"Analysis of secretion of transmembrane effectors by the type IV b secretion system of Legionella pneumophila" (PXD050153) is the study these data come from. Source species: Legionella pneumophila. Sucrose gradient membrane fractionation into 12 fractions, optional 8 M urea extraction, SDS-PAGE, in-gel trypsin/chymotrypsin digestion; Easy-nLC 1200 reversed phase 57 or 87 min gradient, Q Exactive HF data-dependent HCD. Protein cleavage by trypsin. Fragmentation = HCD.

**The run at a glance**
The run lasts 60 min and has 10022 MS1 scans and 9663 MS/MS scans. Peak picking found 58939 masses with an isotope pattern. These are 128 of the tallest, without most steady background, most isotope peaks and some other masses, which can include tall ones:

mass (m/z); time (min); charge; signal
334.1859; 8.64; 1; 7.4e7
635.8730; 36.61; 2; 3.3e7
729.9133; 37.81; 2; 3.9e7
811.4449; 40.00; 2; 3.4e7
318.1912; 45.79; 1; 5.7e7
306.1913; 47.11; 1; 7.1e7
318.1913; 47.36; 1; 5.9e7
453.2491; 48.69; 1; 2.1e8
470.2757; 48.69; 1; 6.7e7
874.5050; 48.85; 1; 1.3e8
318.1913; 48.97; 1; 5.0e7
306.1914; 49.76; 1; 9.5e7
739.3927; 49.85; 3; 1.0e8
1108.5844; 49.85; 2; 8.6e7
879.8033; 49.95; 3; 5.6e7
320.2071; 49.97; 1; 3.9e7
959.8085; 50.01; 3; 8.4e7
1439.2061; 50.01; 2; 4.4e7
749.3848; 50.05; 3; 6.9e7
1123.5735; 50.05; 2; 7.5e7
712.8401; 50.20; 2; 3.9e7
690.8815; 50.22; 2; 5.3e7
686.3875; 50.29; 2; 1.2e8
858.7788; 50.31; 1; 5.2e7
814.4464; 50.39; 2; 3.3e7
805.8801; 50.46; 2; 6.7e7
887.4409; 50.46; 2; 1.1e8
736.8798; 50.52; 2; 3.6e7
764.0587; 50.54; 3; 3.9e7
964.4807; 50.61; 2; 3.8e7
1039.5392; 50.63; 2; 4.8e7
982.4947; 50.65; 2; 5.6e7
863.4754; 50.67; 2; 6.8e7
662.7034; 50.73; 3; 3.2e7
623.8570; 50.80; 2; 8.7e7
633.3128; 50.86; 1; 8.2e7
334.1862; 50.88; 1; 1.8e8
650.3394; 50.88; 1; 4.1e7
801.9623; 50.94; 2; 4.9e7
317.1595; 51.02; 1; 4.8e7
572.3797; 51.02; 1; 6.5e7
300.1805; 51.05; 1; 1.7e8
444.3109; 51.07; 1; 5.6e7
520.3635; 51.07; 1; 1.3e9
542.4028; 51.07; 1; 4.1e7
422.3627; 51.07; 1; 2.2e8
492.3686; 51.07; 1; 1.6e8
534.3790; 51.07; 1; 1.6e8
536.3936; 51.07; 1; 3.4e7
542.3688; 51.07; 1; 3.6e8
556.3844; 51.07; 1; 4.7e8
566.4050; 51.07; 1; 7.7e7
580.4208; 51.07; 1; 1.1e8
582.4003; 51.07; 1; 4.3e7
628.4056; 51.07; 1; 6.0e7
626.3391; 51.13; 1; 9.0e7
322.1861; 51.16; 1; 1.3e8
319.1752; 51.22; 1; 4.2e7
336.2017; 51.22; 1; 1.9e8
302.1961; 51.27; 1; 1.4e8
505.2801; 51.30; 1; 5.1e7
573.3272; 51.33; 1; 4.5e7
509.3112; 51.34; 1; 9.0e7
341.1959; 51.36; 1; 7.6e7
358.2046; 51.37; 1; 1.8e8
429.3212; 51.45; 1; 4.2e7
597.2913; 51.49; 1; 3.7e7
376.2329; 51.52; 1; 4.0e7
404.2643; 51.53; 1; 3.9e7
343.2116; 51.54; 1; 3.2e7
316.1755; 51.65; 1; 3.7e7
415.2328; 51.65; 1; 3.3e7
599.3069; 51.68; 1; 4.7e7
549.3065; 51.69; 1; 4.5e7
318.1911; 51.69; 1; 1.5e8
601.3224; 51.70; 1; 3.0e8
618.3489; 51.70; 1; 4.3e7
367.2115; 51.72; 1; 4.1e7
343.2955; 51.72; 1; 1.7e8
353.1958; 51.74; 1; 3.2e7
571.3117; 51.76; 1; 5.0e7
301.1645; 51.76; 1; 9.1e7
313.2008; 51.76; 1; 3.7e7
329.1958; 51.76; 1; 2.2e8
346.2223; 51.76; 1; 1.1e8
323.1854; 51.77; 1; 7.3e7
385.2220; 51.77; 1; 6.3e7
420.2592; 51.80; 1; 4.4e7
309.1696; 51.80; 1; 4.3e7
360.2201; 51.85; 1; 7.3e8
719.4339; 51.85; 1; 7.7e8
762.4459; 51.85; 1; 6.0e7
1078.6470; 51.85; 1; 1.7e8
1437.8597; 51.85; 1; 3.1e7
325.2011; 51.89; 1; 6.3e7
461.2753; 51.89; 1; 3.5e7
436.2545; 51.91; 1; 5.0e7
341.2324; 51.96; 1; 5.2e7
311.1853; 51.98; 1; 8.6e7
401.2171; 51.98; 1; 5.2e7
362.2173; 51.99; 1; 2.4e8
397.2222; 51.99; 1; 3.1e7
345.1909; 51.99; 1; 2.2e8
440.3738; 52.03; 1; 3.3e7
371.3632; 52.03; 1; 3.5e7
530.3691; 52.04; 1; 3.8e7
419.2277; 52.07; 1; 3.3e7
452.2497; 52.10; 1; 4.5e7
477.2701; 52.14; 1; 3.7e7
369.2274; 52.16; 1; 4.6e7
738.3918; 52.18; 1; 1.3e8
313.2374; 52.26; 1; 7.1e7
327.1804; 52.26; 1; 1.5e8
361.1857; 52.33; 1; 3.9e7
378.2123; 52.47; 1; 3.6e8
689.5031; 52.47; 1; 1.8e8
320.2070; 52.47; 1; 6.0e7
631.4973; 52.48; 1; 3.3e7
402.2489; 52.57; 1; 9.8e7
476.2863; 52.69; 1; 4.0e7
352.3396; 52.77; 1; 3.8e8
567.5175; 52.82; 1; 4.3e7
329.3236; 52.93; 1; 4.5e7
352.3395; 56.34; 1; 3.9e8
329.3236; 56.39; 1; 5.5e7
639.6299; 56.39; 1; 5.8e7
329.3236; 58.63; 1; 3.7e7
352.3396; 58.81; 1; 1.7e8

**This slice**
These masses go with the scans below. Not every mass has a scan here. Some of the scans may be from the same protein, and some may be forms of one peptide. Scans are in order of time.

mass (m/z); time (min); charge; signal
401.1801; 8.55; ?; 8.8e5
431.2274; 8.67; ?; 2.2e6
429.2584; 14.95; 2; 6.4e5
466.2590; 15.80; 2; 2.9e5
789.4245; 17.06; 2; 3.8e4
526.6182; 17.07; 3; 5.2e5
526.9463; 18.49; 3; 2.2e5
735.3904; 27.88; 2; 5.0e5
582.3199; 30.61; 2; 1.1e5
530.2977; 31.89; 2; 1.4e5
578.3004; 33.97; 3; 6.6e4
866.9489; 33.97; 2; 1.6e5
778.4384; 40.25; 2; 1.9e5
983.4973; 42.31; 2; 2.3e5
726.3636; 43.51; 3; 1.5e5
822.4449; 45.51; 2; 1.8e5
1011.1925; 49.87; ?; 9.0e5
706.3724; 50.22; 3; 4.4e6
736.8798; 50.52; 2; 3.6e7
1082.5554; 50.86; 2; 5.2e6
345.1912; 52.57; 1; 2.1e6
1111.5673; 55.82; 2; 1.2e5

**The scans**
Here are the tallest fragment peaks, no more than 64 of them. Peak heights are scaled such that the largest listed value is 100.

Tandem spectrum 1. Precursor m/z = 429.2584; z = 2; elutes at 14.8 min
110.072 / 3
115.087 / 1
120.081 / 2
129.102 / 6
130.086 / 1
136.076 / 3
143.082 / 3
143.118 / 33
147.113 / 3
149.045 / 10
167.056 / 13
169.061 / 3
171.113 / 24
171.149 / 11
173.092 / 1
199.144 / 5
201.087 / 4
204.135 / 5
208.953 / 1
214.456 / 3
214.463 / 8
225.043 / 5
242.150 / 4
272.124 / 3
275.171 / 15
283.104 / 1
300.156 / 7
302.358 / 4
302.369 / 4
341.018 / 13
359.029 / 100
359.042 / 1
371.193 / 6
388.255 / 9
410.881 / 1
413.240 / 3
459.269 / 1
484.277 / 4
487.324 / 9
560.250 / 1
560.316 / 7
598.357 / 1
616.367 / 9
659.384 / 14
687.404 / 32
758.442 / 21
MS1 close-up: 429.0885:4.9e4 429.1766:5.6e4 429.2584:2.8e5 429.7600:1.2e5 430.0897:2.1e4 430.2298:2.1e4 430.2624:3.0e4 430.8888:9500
Best hit: VAAEVIAGK, probability 99%
Source protein: Dihydrolipoyl dehydrogenase (lpdA, Q5ZVD8)
Assignments: 115.087 -> int(AA-CO), 129.102 -> y1-H2O, 130.086 -> y1-NH3, 143.082 -> int(AA), 143.118 -> a2, 147.113 -> y1, 171.113 -> b2, 173.092 -> int(AE-CO), 201.087 -> int(AE), 204.135 -> y2, 242.150 -> b3, 272.124 -> int(AAE), 275.171 -> y3, 300.156 -> int(AEV), 371.193 -> b4, 388.255 -> y4, 413.240 -> int(AEVI), 487.324 -> y5, 598.357 -> y6-H2O, 616.367 -> y6, 687.404 -> y7, 758.442 -> y8

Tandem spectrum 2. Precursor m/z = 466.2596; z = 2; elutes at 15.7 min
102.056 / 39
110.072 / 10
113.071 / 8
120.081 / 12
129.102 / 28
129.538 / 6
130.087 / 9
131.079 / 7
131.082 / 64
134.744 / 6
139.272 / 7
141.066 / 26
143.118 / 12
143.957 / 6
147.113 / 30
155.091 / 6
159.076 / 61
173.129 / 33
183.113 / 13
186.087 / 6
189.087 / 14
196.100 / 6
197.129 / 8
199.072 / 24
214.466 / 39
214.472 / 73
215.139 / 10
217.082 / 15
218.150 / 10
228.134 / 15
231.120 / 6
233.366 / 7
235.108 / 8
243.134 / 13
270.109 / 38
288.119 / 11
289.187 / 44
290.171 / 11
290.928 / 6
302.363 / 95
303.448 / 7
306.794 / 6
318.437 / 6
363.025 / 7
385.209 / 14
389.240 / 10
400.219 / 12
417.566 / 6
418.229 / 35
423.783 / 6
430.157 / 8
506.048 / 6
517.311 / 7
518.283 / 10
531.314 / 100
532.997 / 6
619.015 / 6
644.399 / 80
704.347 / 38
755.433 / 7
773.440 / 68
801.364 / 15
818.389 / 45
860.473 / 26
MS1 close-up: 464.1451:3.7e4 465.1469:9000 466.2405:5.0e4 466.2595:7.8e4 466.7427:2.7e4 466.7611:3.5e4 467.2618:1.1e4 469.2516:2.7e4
Best hit: ASEIIEAAK, probability 99%
Source protein: ATP synthase subunit b (atpF, Q5ZR97)
Assignments: 102.056 -> imm. E, 129.102 -> y1-H2O, 130.087 -> y1-NH3, 131.082 -> a2, 141.066 -> b2-H2O, 147.113 -> y1, 159.076 -> b2, 189.087 -> int(SE-CO), 199.072 -> int(SE-H2O), 215.139 -> int(EI-CO), 217.082 -> int(SE), 218.150 -> y2, 243.134 -> int(EI), 270.109 -> b3-H2O, 288.119 -> b3, 289.187 -> y3, 385.209 -> int(IEAA), 400.219 -> y4-H2O, 418.229 -> y4, 531.314 -> y5, 644.399 -> y6, 755.433 -> y7-H2O, 773.440 -> y7, 860.473 -> y8

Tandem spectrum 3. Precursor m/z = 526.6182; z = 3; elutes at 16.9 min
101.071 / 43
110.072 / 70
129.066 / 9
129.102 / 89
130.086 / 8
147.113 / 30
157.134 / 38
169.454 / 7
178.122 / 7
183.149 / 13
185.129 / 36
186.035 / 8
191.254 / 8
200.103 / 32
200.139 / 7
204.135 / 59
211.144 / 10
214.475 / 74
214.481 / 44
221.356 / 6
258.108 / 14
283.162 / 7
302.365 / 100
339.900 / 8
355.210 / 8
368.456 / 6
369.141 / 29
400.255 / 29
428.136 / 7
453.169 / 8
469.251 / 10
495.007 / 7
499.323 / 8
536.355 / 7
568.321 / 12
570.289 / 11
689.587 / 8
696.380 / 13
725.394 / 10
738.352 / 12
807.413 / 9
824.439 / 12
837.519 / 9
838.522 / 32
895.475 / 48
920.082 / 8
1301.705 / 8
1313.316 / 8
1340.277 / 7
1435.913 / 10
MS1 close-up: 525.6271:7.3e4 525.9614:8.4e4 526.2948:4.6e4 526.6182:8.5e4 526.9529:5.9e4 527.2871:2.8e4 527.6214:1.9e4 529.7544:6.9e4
Best hit: LAQEQIAQQVNHAK, probability 99%
Source protein: ATP synthase subunit b (atpF, Q5ZR97)
Assignments: 101.071 -> imm. Q, 110.072 -> imm. H, 129.102 -> y1-H2O, 130.086 -> y1-NH3, 147.113 -> y1, 157.134 -> a2, 185.129 -> b2, 200.139 -> y2-H2O, 355.210 -> y3, 469.251 -> y4, 568.321 -> y5, 570.289 -> b5, 696.380 -> y6, 807.413 -> y7-NH3, 824.439 -> y7, 895.475 -> y8

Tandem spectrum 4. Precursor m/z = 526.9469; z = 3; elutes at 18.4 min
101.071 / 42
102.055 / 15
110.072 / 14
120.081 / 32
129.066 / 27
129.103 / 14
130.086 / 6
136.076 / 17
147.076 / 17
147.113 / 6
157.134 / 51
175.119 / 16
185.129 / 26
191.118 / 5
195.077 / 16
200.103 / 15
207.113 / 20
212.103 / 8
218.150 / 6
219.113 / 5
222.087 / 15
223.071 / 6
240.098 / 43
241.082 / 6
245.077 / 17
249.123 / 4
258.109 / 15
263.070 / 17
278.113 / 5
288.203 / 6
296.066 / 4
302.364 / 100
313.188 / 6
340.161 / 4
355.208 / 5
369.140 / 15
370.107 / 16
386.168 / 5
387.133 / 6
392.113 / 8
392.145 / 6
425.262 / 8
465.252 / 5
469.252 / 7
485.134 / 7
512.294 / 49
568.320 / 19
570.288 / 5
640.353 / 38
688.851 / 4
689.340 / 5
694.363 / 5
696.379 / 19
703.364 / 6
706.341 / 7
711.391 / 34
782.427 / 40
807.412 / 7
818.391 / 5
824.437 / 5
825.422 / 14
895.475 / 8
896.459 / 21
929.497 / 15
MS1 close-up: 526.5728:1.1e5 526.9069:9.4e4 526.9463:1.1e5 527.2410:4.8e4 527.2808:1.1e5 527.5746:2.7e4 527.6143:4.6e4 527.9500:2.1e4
Compared with scan 3, the neutral mass is about 0.99 Da heavier. The peaks in common include scan 3's b2, b5, y1, y3, y4, y5 and y6. Shifted by that mass: scan 3's y7 to 825.422, y8 to 896.459.
Best hit: LAQEQIAQ[+0.9840]QVNHAK, probability 90%
Source protein: ATP synthase subunit b (atpF, Q5ZR97)
Assignments: 101.071 -> imm. Q, 102.055 -> imm. E, 110.072 -> imm. H, 129.103 -> y1-H2O, 130.086 -> y1-NH3, 147.113 -> y1, 157.134 -> a2, 185.129 -> b2, 218.150 -> y2, 313.188 -> b3, 355.208 -> y3, 386.168 -> int(QEQ), 469.252 -> y4, 568.320 -> y5, 570.288 -> b5, 688.851 -> y12-H2O²⁺, 689.340 -> y12-NH3²⁺, 696.379 -> y6, 825.422 -> y7, 896.459 -> y8

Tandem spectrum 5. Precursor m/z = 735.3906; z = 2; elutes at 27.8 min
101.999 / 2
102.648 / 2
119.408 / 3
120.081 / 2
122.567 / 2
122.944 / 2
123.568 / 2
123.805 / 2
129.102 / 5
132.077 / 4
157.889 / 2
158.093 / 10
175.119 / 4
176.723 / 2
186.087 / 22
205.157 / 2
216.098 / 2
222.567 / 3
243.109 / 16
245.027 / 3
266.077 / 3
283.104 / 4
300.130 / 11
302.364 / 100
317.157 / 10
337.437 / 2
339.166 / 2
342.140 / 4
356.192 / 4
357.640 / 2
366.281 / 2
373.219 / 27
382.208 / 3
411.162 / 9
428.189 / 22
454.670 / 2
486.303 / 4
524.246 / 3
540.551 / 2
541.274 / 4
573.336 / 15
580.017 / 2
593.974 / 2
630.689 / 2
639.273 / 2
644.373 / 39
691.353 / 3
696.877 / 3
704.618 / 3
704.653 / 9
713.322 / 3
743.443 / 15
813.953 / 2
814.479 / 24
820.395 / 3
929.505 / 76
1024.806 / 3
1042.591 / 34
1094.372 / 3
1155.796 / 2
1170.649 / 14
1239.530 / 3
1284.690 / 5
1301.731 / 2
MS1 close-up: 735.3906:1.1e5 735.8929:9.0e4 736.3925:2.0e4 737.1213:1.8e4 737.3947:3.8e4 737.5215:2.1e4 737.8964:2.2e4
Best hit: NANQIDAVASLPTR, probability 99%
Source protein: Large ribosomal subunit protein uL10 (rplJ, Q5ZYQ2)
Assignments: 158.093 -> a2, 175.119 -> y1, 186.087 -> b2, 243.109 -> int(NQ), 283.104 -> b3-NH3, 300.130 -> b3, 356.192 -> y3-NH3, 373.219 -> y3, 411.162 -> b4-NH3, 428.189 -> b4, 486.303 -> y4, 524.246 -> b5-NH3, 541.274 -> b5, 573.336 -> y5, 639.273 -> b6-NH3, 644.373 -> y6, 743.443 -> y7, 814.479 -> y8, 929.505 -> y9, 1042.591 -> y10, 1170.649 -> y11, 1284.690 -> y12

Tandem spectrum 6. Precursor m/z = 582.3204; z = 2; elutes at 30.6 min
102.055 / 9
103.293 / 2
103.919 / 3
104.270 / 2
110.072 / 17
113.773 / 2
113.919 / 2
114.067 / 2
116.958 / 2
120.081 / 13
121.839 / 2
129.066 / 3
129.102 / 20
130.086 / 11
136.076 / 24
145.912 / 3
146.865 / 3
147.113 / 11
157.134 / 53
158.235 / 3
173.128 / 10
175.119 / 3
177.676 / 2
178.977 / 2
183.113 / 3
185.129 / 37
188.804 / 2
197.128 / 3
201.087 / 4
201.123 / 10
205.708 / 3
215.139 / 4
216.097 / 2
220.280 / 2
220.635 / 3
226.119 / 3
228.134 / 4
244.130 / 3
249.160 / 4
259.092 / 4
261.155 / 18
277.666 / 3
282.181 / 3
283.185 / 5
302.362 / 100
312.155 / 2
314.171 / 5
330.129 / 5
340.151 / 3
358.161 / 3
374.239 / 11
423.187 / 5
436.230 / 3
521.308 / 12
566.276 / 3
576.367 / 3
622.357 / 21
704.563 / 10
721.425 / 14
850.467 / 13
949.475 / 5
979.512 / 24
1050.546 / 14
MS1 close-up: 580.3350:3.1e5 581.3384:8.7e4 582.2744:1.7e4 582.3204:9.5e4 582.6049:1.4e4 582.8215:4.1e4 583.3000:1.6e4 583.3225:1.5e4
Best hit: LAEEVTFLNK, probability 99%
Source protein: SulP family inorganic anion transporter (JBJ86_10475, A0AAN5PIU5)
Assignments: 102.055 -> imm. E, 120.081 -> imm. F, 129.102 -> y1-H2O, 130.086 -> y1-NH3, 147.113 -> y1, 157.134 -> a2, 173.128 -> int(VT-CO), 183.113 -> int(VT-H2O), 185.129 -> b2, 201.087 -> int(AE), 201.123 -> int(VT), 228.134 -> int(LN), 244.130 -> y2-NH3, 259.092 -> int(EE), 261.155 -> y2, 314.171 -> b3, 330.129 -> int(AEE), 340.151 -> int(EEV-H2O), 358.161 -> int(EEV), 374.239 -> y3, 521.308 -> y4, 622.357 -> y5, 721.425 -> y6, 850.467 -> y7, 979.512 -> y8, 1050.546 -> y9

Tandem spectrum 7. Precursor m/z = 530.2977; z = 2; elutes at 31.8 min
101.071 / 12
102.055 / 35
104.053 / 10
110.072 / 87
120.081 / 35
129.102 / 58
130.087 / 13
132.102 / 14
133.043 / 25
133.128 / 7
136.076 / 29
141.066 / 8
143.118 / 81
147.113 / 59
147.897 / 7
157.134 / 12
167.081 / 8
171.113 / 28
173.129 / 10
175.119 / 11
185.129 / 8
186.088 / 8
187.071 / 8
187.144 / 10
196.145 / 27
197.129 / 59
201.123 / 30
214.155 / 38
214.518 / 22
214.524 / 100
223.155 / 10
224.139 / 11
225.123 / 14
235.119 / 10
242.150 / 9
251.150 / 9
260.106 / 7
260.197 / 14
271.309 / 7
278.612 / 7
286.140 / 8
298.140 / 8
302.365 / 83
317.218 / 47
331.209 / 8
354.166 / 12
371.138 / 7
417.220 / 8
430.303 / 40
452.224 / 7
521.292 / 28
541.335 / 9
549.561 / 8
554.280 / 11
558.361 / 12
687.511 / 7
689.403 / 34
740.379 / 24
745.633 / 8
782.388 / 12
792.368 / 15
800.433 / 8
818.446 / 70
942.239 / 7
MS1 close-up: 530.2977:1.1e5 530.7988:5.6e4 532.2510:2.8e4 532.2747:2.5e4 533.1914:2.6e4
Best hit: QLEMQLGLK, probability 99%
Source protein: Decaprenyl-phosphate phosphoribosyltransferase (I8Y58_000428, A0AAN5KP20)
Assignments: 101.071 -> a1, 102.055 -> imm. E, 104.053 -> imm. M, 129.102 -> y1-H2O, 130.087 -> y1-NH3, 147.113 -> y1, 214.155 -> a2, 224.139 -> b2-H2O, 225.123 -> b2-NH3, 242.150 -> b2, 260.197 -> y2, 317.218 -> y3, 354.166 -> b3-NH3, 430.303 -> y4, 521.292 -> p-H2O²⁺, 541.335 -> y5-NH3, 558.361 -> y5, 689.403 -> y6, 782.388 -> b7-H2O, 800.433 -> y7-H2O, 818.446 -> y7

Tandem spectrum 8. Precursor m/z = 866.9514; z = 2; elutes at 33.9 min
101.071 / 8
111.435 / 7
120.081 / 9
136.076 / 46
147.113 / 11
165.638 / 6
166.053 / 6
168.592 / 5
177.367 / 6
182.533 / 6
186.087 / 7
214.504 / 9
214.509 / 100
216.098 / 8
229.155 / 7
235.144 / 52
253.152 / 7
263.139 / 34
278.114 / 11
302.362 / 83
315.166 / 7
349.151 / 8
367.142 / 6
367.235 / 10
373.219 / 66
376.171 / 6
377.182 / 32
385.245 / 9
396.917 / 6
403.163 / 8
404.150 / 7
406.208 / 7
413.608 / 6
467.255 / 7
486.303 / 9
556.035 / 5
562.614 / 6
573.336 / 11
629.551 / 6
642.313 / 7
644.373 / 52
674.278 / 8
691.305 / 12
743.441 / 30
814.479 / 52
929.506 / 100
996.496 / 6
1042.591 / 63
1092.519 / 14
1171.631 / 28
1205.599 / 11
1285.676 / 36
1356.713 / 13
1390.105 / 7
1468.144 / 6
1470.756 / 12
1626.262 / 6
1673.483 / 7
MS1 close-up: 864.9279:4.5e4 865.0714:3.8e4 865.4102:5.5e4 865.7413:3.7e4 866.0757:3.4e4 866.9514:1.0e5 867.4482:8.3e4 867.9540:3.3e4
Relative to scan 5, this peptide measures about 263.12 Da heavier. The peaks in common include that scan's y3, y4, y5, y6, y7, y8, y9 and y10. Shifted by that mass: that scan's b4 to 691.305 (b6 here).
Best hit: VYNANQ[+0.9840]IDAVASLPTR, probability 98%
Source protein: Large ribosomal subunit protein uL10 (rplJ, Q5ZYQ2)
Assignments: 136.076 -> imm. Y, 186.087 -> int(NA), 235.144 -> a2, 263.139 -> b2, 278.114 -> int(YN), 349.151 -> int(YNA), 373.219 -> y3, 377.182 -> b3, 486.303 -> y4, 573.336 -> y5, 644.373 -> y6, 674.278 -> b6-NH3, 691.305 -> b6, 743.441 -> y7, 814.479 -> y8, 929.506 -> y9, 1042.591 -> y10, 1171.631 -> y11, 1285.676 -> y12, 1356.713 -> y13, 1470.756 -> y14

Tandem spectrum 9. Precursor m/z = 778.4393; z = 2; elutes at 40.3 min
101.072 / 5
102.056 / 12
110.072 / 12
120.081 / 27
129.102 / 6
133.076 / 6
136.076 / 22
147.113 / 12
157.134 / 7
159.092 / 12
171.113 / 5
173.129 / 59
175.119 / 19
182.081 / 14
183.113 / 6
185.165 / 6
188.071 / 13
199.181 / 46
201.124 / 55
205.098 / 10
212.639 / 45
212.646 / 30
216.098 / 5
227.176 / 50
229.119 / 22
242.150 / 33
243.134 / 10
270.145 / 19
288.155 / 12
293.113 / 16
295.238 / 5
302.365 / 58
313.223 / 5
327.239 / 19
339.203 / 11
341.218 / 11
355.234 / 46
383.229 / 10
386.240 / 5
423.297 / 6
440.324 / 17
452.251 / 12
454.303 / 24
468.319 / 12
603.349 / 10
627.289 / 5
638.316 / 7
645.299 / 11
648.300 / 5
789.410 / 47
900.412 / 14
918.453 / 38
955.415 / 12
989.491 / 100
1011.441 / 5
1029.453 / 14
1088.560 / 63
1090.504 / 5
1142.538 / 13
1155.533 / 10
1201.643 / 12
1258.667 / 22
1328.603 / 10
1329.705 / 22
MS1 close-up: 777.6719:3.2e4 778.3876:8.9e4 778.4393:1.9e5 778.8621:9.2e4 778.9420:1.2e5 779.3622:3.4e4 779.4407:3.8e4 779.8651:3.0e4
Best hit: ILAGLVAEGETVVER, probability 99%
Source protein: UDP-N-acetylglucosamine 1-carboxyvinyltransferase (murA, Q5ZX85)
Assignments: 102.056 -> imm. E, 175.119 -> y1, 199.181 -> a2, 227.176 -> b2, 242.150 -> int(LAG), 327.239 -> a4, 341.218 -> int(AGLV), 355.234 -> b4, 440.324 -> a5, 468.319 -> b5, 603.349 -> y5, 789.410 -> y7, 918.453 -> y8, 989.491 -> y9, 1088.560 -> y10, 1201.643 -> y11, 1258.667 -> y12, 1329.705 -> y13

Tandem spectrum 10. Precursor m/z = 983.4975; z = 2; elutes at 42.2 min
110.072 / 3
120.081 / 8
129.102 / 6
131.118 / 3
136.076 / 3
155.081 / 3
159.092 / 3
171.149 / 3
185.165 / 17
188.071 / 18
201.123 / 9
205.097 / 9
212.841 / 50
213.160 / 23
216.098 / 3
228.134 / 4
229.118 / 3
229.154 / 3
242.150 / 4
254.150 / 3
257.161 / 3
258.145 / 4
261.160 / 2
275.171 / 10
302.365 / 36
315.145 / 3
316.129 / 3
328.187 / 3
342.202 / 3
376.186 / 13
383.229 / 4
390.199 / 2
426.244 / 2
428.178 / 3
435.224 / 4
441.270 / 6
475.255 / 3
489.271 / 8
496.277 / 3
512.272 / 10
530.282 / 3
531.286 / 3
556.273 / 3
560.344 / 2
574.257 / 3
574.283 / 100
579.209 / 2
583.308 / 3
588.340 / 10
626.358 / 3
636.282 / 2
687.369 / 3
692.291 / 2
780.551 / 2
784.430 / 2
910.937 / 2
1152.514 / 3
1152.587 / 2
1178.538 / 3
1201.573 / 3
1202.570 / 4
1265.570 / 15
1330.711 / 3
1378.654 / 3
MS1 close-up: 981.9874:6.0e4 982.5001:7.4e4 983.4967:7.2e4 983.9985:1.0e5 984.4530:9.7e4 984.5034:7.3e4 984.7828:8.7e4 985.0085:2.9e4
Best hit: LVLDFISTDM[+15.9949]QIPSDQK, probability 99%
Source protein: Type IV pilus assembly protein PilQ (pilQ, A0A378K6J3)
Assignments: 120.081 -> imm. F, 129.102 -> y1-H2O, 185.165 -> a2, 201.123 -> int(IS), 213.160 -> b2, 229.118 -> int(LD), 242.150 -> int(QI), 257.161 -> y2-H2O, 258.145 -> y2-NH3, 261.160 -> int(FI), 275.171 -> y2, 328.187 -> int(VLD), 376.186 -> int(LDF), 390.199 -> y3, 428.178 -> int(PSDQ), 441.270 -> b4, 475.255 -> int(VLDF), 489.271 -> int(LDFI), 556.273 -> y5-H2O, 560.344 -> a5, 574.283 -> y5, 588.340 -> b5, 687.369 -> y6, 1178.538 -> y10, 1201.573 -> y11-CH4SO, 1202.570 -> y11-CH4SO+i, 1265.570 -> y11, 1378.654 -> y12

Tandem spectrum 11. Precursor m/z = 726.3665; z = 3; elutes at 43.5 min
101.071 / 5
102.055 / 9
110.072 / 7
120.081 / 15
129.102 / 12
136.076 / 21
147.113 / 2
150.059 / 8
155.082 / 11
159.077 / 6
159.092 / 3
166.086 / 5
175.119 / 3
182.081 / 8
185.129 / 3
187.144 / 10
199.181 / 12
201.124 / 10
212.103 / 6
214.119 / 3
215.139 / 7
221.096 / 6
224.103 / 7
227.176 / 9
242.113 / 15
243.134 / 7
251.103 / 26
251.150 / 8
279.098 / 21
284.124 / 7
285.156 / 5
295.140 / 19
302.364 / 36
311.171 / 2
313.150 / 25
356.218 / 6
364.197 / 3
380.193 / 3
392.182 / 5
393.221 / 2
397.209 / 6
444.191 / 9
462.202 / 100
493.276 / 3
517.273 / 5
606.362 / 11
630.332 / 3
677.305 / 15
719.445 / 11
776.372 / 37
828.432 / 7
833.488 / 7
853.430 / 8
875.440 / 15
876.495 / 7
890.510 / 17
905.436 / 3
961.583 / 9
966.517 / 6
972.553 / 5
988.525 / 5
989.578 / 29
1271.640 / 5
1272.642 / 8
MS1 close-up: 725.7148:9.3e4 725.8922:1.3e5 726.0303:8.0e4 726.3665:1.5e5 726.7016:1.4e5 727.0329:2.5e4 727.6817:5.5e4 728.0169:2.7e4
Best hit: DYLSGVGVNPGELVVC[+57.0215]ENVR isolated at M+1, probability 90%
Source protein: Phosphoglycerate kinase (pgk, Q5ZZ74)
Assignments: 102.055 -> imm. E, 136.076 -> imm. Y, 175.119 -> y1, 214.119 -> int(GVG), 251.103 -> a2, 279.098 -> b2, 284.124 -> int(PGE), 311.171 -> int(VNP), 392.182 -> b3, 397.209 -> int(PGEL), 517.273 -> y4, 677.305 -> y5, 776.372 -> y6, 875.440 -> y7, 905.436 -> b9, 988.525 -> y8, 1271.640 -> y11, 1272.642 -> y11+i

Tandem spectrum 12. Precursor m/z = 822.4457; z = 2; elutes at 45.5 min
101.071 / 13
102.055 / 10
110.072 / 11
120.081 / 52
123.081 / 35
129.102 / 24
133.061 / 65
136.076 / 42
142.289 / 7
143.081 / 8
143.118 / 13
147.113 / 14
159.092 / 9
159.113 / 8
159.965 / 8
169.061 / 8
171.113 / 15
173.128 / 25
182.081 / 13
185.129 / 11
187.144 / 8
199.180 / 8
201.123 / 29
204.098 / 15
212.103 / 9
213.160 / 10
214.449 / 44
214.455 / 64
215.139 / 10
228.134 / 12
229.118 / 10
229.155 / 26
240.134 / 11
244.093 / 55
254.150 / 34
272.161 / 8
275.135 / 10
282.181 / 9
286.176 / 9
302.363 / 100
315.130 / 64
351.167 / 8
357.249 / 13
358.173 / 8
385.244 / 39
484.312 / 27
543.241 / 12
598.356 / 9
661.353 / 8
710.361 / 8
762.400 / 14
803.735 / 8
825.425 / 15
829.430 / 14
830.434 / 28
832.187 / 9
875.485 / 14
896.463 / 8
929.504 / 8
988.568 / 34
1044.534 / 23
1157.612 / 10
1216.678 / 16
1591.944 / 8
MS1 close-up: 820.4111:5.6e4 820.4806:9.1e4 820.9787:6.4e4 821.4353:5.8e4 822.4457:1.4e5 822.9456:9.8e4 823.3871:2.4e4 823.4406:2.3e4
Best hit: DQALDIILTTQGLDK, probability 99%
Source protein: Type IV pilus assembly protein PilQ (pilQ, A0A378K6J3)
Assignments: 101.071 -> imm. Q, 129.102 -> y1-H2O, 147.113 -> y1, 244.093 -> b2, 315.130 -> b3, 543.241 -> b5, 661.353 -> y6, 762.400 -> y7, 875.485 -> y8, 988.568 -> y9, 1216.678 -> y11

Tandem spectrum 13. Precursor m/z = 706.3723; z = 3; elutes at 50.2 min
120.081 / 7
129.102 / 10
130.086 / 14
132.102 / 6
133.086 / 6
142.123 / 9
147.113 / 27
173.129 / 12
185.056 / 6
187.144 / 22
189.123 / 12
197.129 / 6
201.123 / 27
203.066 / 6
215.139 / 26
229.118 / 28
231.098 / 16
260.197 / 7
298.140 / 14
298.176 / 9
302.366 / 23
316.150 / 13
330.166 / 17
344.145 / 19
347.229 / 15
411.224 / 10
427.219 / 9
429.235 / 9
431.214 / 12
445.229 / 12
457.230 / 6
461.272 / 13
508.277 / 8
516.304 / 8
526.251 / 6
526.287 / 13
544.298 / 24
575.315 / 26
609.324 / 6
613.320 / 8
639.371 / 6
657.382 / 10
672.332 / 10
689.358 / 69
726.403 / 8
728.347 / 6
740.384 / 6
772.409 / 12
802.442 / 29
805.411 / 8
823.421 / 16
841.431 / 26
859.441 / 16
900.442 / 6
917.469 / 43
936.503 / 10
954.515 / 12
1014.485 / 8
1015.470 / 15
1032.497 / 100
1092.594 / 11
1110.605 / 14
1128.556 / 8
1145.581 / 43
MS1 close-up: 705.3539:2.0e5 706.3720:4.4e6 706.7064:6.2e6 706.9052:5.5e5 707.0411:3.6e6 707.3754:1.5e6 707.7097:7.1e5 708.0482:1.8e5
Best hit: LTTEVLDSIIDDLNNNSIK, probability 99%
Source protein: DUF1574 domain-containing protein (C3928_04640, A0A2S6F1M0)
Assignments: 129.102 -> y1-H2O, 130.086 -> y1-NH3, 147.113 -> y1, 173.129 -> int(SI-CO), 185.056 -> int(DS-H2O), 187.144 -> a2, 197.129 -> b2-H2O, 201.123 -> int(SI), 203.066 -> int(DS), 215.139 -> b2, 229.118 -> int(EV), 231.098 -> int(TE), 260.197 -> y2, 298.140 -> int(LDS-H2O), 298.176 -> b3-H2O, 316.150 -> int(LDS), 330.166 -> int(TEV), 344.145 -> int(IDD), 347.229 -> y3, 427.219 -> b4-H2O, 429.235 -> int(LDSI), 431.214 -> int(TTEV), 445.229 -> b4, 457.230 -> int(EVLD), 461.272 -> y4, 516.304 -> a5, 526.287 -> b5-H2O, 544.298 -> b5, 575.315 -> y5, 639.371 -> b6-H2O, 657.382 -> b6, 672.332 -> y6-NH3, 689.358 -> y6, 772.409 -> b7, 802.442 -> y7, 841.431 -> b8-H2O, 859.441 -> b8, 900.442 -> y8-NH3, 917.469 -> y8, 954.515 -> b9-H2O, 1014.485 -> y9-H2O, 1015.470 -> y9-NH3, 1032.497 -> y9, 1128.556 -> y10-NH3, 1145.581 -> y10

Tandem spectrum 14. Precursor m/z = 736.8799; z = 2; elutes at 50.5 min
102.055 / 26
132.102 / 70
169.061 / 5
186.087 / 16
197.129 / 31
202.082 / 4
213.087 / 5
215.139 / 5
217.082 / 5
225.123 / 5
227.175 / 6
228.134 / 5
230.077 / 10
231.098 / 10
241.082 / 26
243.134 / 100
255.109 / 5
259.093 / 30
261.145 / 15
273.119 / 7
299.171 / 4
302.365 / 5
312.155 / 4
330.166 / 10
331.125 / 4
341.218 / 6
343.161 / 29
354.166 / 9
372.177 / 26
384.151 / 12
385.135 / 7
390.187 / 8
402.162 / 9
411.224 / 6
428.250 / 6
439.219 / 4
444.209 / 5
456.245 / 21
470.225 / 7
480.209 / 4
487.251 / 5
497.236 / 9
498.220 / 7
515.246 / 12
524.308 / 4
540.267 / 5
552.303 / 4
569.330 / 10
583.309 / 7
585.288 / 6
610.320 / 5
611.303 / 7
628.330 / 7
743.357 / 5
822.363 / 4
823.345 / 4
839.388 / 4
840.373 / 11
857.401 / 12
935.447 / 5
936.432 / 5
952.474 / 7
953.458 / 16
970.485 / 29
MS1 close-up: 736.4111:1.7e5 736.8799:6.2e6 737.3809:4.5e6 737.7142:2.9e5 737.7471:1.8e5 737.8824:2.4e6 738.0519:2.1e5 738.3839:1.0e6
Best hit: ANSELLDNLIEEI, probability 99%
Source protein: ATP synthase subunit b (atpF, Q5ZR97)
Assignments: 102.055 -> imm. E, 132.102 -> y1, 169.061 -> b2-NH3, 186.087 -> b2, 202.082 -> int(NS), 217.082 -> int(SE), 227.175 -> int(LL), 228.134 -> int(NL), 230.077 -> int(DN), 231.098 -> int(EE-CO), 241.082 -> int(EE-H2O), 243.134 -> y2-H2O, 255.109 -> b3-H2O, 259.093 -> int(EE), 261.145 -> y2, 273.119 -> b3, 312.155 -> int(SEL-H2O), 330.166 -> int(SEL), 331.125 -> int(NSE), 341.218 -> int(NLI), 343.161 -> int(LDN), 372.177 -> y3-H2O, 384.151 -> b4-H2O, 385.135 -> b4-NH3, 390.187 -> y3, 402.162 -> b4, 444.209 -> int(NSEL), 456.245 -> int(LLDN), 487.251 -> a5, 497.236 -> b5-H2O, 498.220 -> b5-NH3, 515.246 -> b5, 610.320 -> b6-H2O, 611.303 -> b6-NH3, 628.330 -> b6, 743.357 -> b7, 839.388 -> b8-H2O, 840.373 -> b8-NH3, 857.401 -> b8, 952.474 -> b9-H2O, 953.458 -> b9-NH3, 970.485 -> b9

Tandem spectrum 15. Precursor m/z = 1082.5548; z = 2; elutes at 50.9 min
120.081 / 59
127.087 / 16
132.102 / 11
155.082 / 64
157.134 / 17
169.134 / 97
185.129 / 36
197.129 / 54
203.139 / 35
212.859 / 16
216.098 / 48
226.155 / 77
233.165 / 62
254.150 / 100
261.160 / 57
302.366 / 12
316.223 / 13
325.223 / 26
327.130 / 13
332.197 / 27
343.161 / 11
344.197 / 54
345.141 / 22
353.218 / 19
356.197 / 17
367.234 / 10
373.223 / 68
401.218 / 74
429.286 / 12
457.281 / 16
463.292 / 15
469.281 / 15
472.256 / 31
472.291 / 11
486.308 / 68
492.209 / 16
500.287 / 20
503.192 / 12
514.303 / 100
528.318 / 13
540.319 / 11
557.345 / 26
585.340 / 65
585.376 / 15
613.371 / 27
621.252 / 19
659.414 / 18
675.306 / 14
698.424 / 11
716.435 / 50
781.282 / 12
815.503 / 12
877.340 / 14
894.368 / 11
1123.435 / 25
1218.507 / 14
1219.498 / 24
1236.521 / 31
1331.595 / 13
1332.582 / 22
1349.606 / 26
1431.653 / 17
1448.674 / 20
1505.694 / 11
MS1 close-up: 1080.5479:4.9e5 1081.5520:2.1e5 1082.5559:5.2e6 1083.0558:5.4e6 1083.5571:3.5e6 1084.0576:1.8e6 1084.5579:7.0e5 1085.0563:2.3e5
Best hit: NTEFEC[+57.0215]LNDLLVGPVFIAL, probability 99%
Source protein: Large ribosomal subunit protein uL10 (rplJ, Q5ZYQ2)
Assignments: 120.081 -> imm. F, 132.102 -> y1, 185.129 -> y2-H2O, 203.139 -> y2, 216.098 -> b2, 254.150 -> int(VGP), 316.223 -> y3, 327.130 -> b3-H2O, 332.197 -> int(FIA), 343.161 -> int(LND), 344.197 -> int(PVF), 345.141 -> b3, 353.218 -> int(VGPV), 367.234 -> int(LVGP), 401.218 -> int(GPVF), 457.281 -> int(PVFI), 463.292 -> y4, 492.209 -> b4, 503.192 -> int(C[+57.0215]LND), 528.318 -> int(PVFIA), 621.252 -> b5, 659.414 -> y6, 716.435 -> y7, 781.282 -> b6, 815.503 -> y8, 877.340 -> b7-NH3, 894.368 -> b7, 1123.435 -> b9, 1218.507 -> b10-H2O, 1219.498 -> b10-NH3, 1236.521 -> b10, 1331.595 -> b11-H2O, 1332.582 -> b11-NH3, 1349.606 -> b11, 1431.653 -> b12-NH3, 1448.674 -> b12, 1505.694 -> b13

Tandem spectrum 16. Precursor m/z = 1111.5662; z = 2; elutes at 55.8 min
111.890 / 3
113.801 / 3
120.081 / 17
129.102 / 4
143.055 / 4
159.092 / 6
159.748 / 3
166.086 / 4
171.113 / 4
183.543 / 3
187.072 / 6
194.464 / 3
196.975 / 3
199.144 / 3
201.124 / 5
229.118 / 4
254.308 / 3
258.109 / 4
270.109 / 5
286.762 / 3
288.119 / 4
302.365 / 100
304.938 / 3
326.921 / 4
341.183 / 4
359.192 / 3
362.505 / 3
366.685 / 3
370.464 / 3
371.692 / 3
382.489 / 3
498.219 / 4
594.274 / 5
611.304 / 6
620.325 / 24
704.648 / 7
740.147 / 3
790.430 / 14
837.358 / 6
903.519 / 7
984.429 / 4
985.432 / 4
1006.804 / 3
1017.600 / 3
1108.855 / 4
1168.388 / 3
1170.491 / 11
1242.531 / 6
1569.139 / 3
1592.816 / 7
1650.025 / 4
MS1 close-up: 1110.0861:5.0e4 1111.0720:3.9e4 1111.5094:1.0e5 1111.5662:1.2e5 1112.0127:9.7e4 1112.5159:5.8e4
Best hit: EGTVEIEFDNAIIAVGSESIK isolated at M+1, probability 90%
Source protein: Dihydrolipoyl dehydrogenase (lpdA, Q5ZVD8)
Assignments: 120.081 -> imm. F, 129.102 -> y1-H2O, 187.072 -> b2, 270.109 -> b3-H2O, 288.119 -> b3, 498.219 -> b5-H2O, 611.304 -> b6-H2O, 620.325 -> y6, 790.430 -> y8, 903.519 -> y9, 1592.816 -> y15

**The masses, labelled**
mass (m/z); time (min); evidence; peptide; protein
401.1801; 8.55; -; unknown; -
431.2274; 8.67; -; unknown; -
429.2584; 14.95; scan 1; VAAEVIAGK; lpdA
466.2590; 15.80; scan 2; ASEIIEAAK; atpF
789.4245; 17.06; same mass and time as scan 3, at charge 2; LAQEQIAQQVNHAK; atpF
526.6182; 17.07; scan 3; LAQEQIAQQVNHAK; atpF
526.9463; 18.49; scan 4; LAQEQIAQ[+0.9840]QVNHAK; atpF
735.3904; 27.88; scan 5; NANQIDAVASLPTR; rplJ
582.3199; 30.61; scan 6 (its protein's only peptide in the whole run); LAEEVTFLNK; SulP family inorganic anion transporter (A0AAN5PIU5) (rests on one peptide)
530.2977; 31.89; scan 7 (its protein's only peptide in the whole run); QLEMQLGLK; Decaprenyl-phosphate phosphoribosyltransferase (A0AAN5KP20) (rests on one peptide)
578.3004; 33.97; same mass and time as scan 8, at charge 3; VYNANQ[+0.9840]IDAVASLPTR; rplJ
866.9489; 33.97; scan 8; VYNANQ[+0.9840]IDAVASLPTR; rplJ
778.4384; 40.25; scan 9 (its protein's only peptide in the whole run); ILAGLVAEGETVVER; murA (rests on one peptide)
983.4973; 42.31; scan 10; LVLDFISTDM[+15.9949]QIPSDQK; pilQ
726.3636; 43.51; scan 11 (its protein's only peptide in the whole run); DYLSGVGVNPGELVVC[+57.0215]ENVR isolated at M+1; pgk (rests on one peptide)
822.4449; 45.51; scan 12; DQALDIILTTQGLDK; pilQ
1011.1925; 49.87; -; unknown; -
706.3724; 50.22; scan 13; LTTEVLDSIIDDLNNNSIK; DUF1574 domain-containing protein (A0A2S6F1M0)
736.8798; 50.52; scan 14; ANSELLDNLIEEI; atpF
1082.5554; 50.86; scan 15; NTEFEC[+57.0215]LNDLLVGPVFIAL; rplJ
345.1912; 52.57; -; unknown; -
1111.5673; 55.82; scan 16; EGTVEIEFDNAIIAVGSESIK isolated at M+1; lpdA

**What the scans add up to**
- Scans 1 and 16: 2 peptides of Dihydrolipoyl dehydrogenase (lpdA, Q5ZVD8). These scans cover residues 136-156 and 335-343 of its 479 residues.
- Scans 2, 3, 4 and 14: 3 peptides of ATP synthase subunit b (atpF, Q5ZR97). These scans cover residues 83-91, 104-117 and 144-156 of its 156 residues.
- Scans 5, 8 and 15: 3 peptides of Large ribosomal subunit protein uL10 (rplJ, Q5ZYQ2). These scans cover residues 66-84 and 117-132 of its 177 residues.
- Scans 10 and 12: 2 peptides of Type IV pilus assembly protein PilQ (pilQ, A0A378K6J3). These scans cover residues 63-79 and 317-331 of its 698 residues.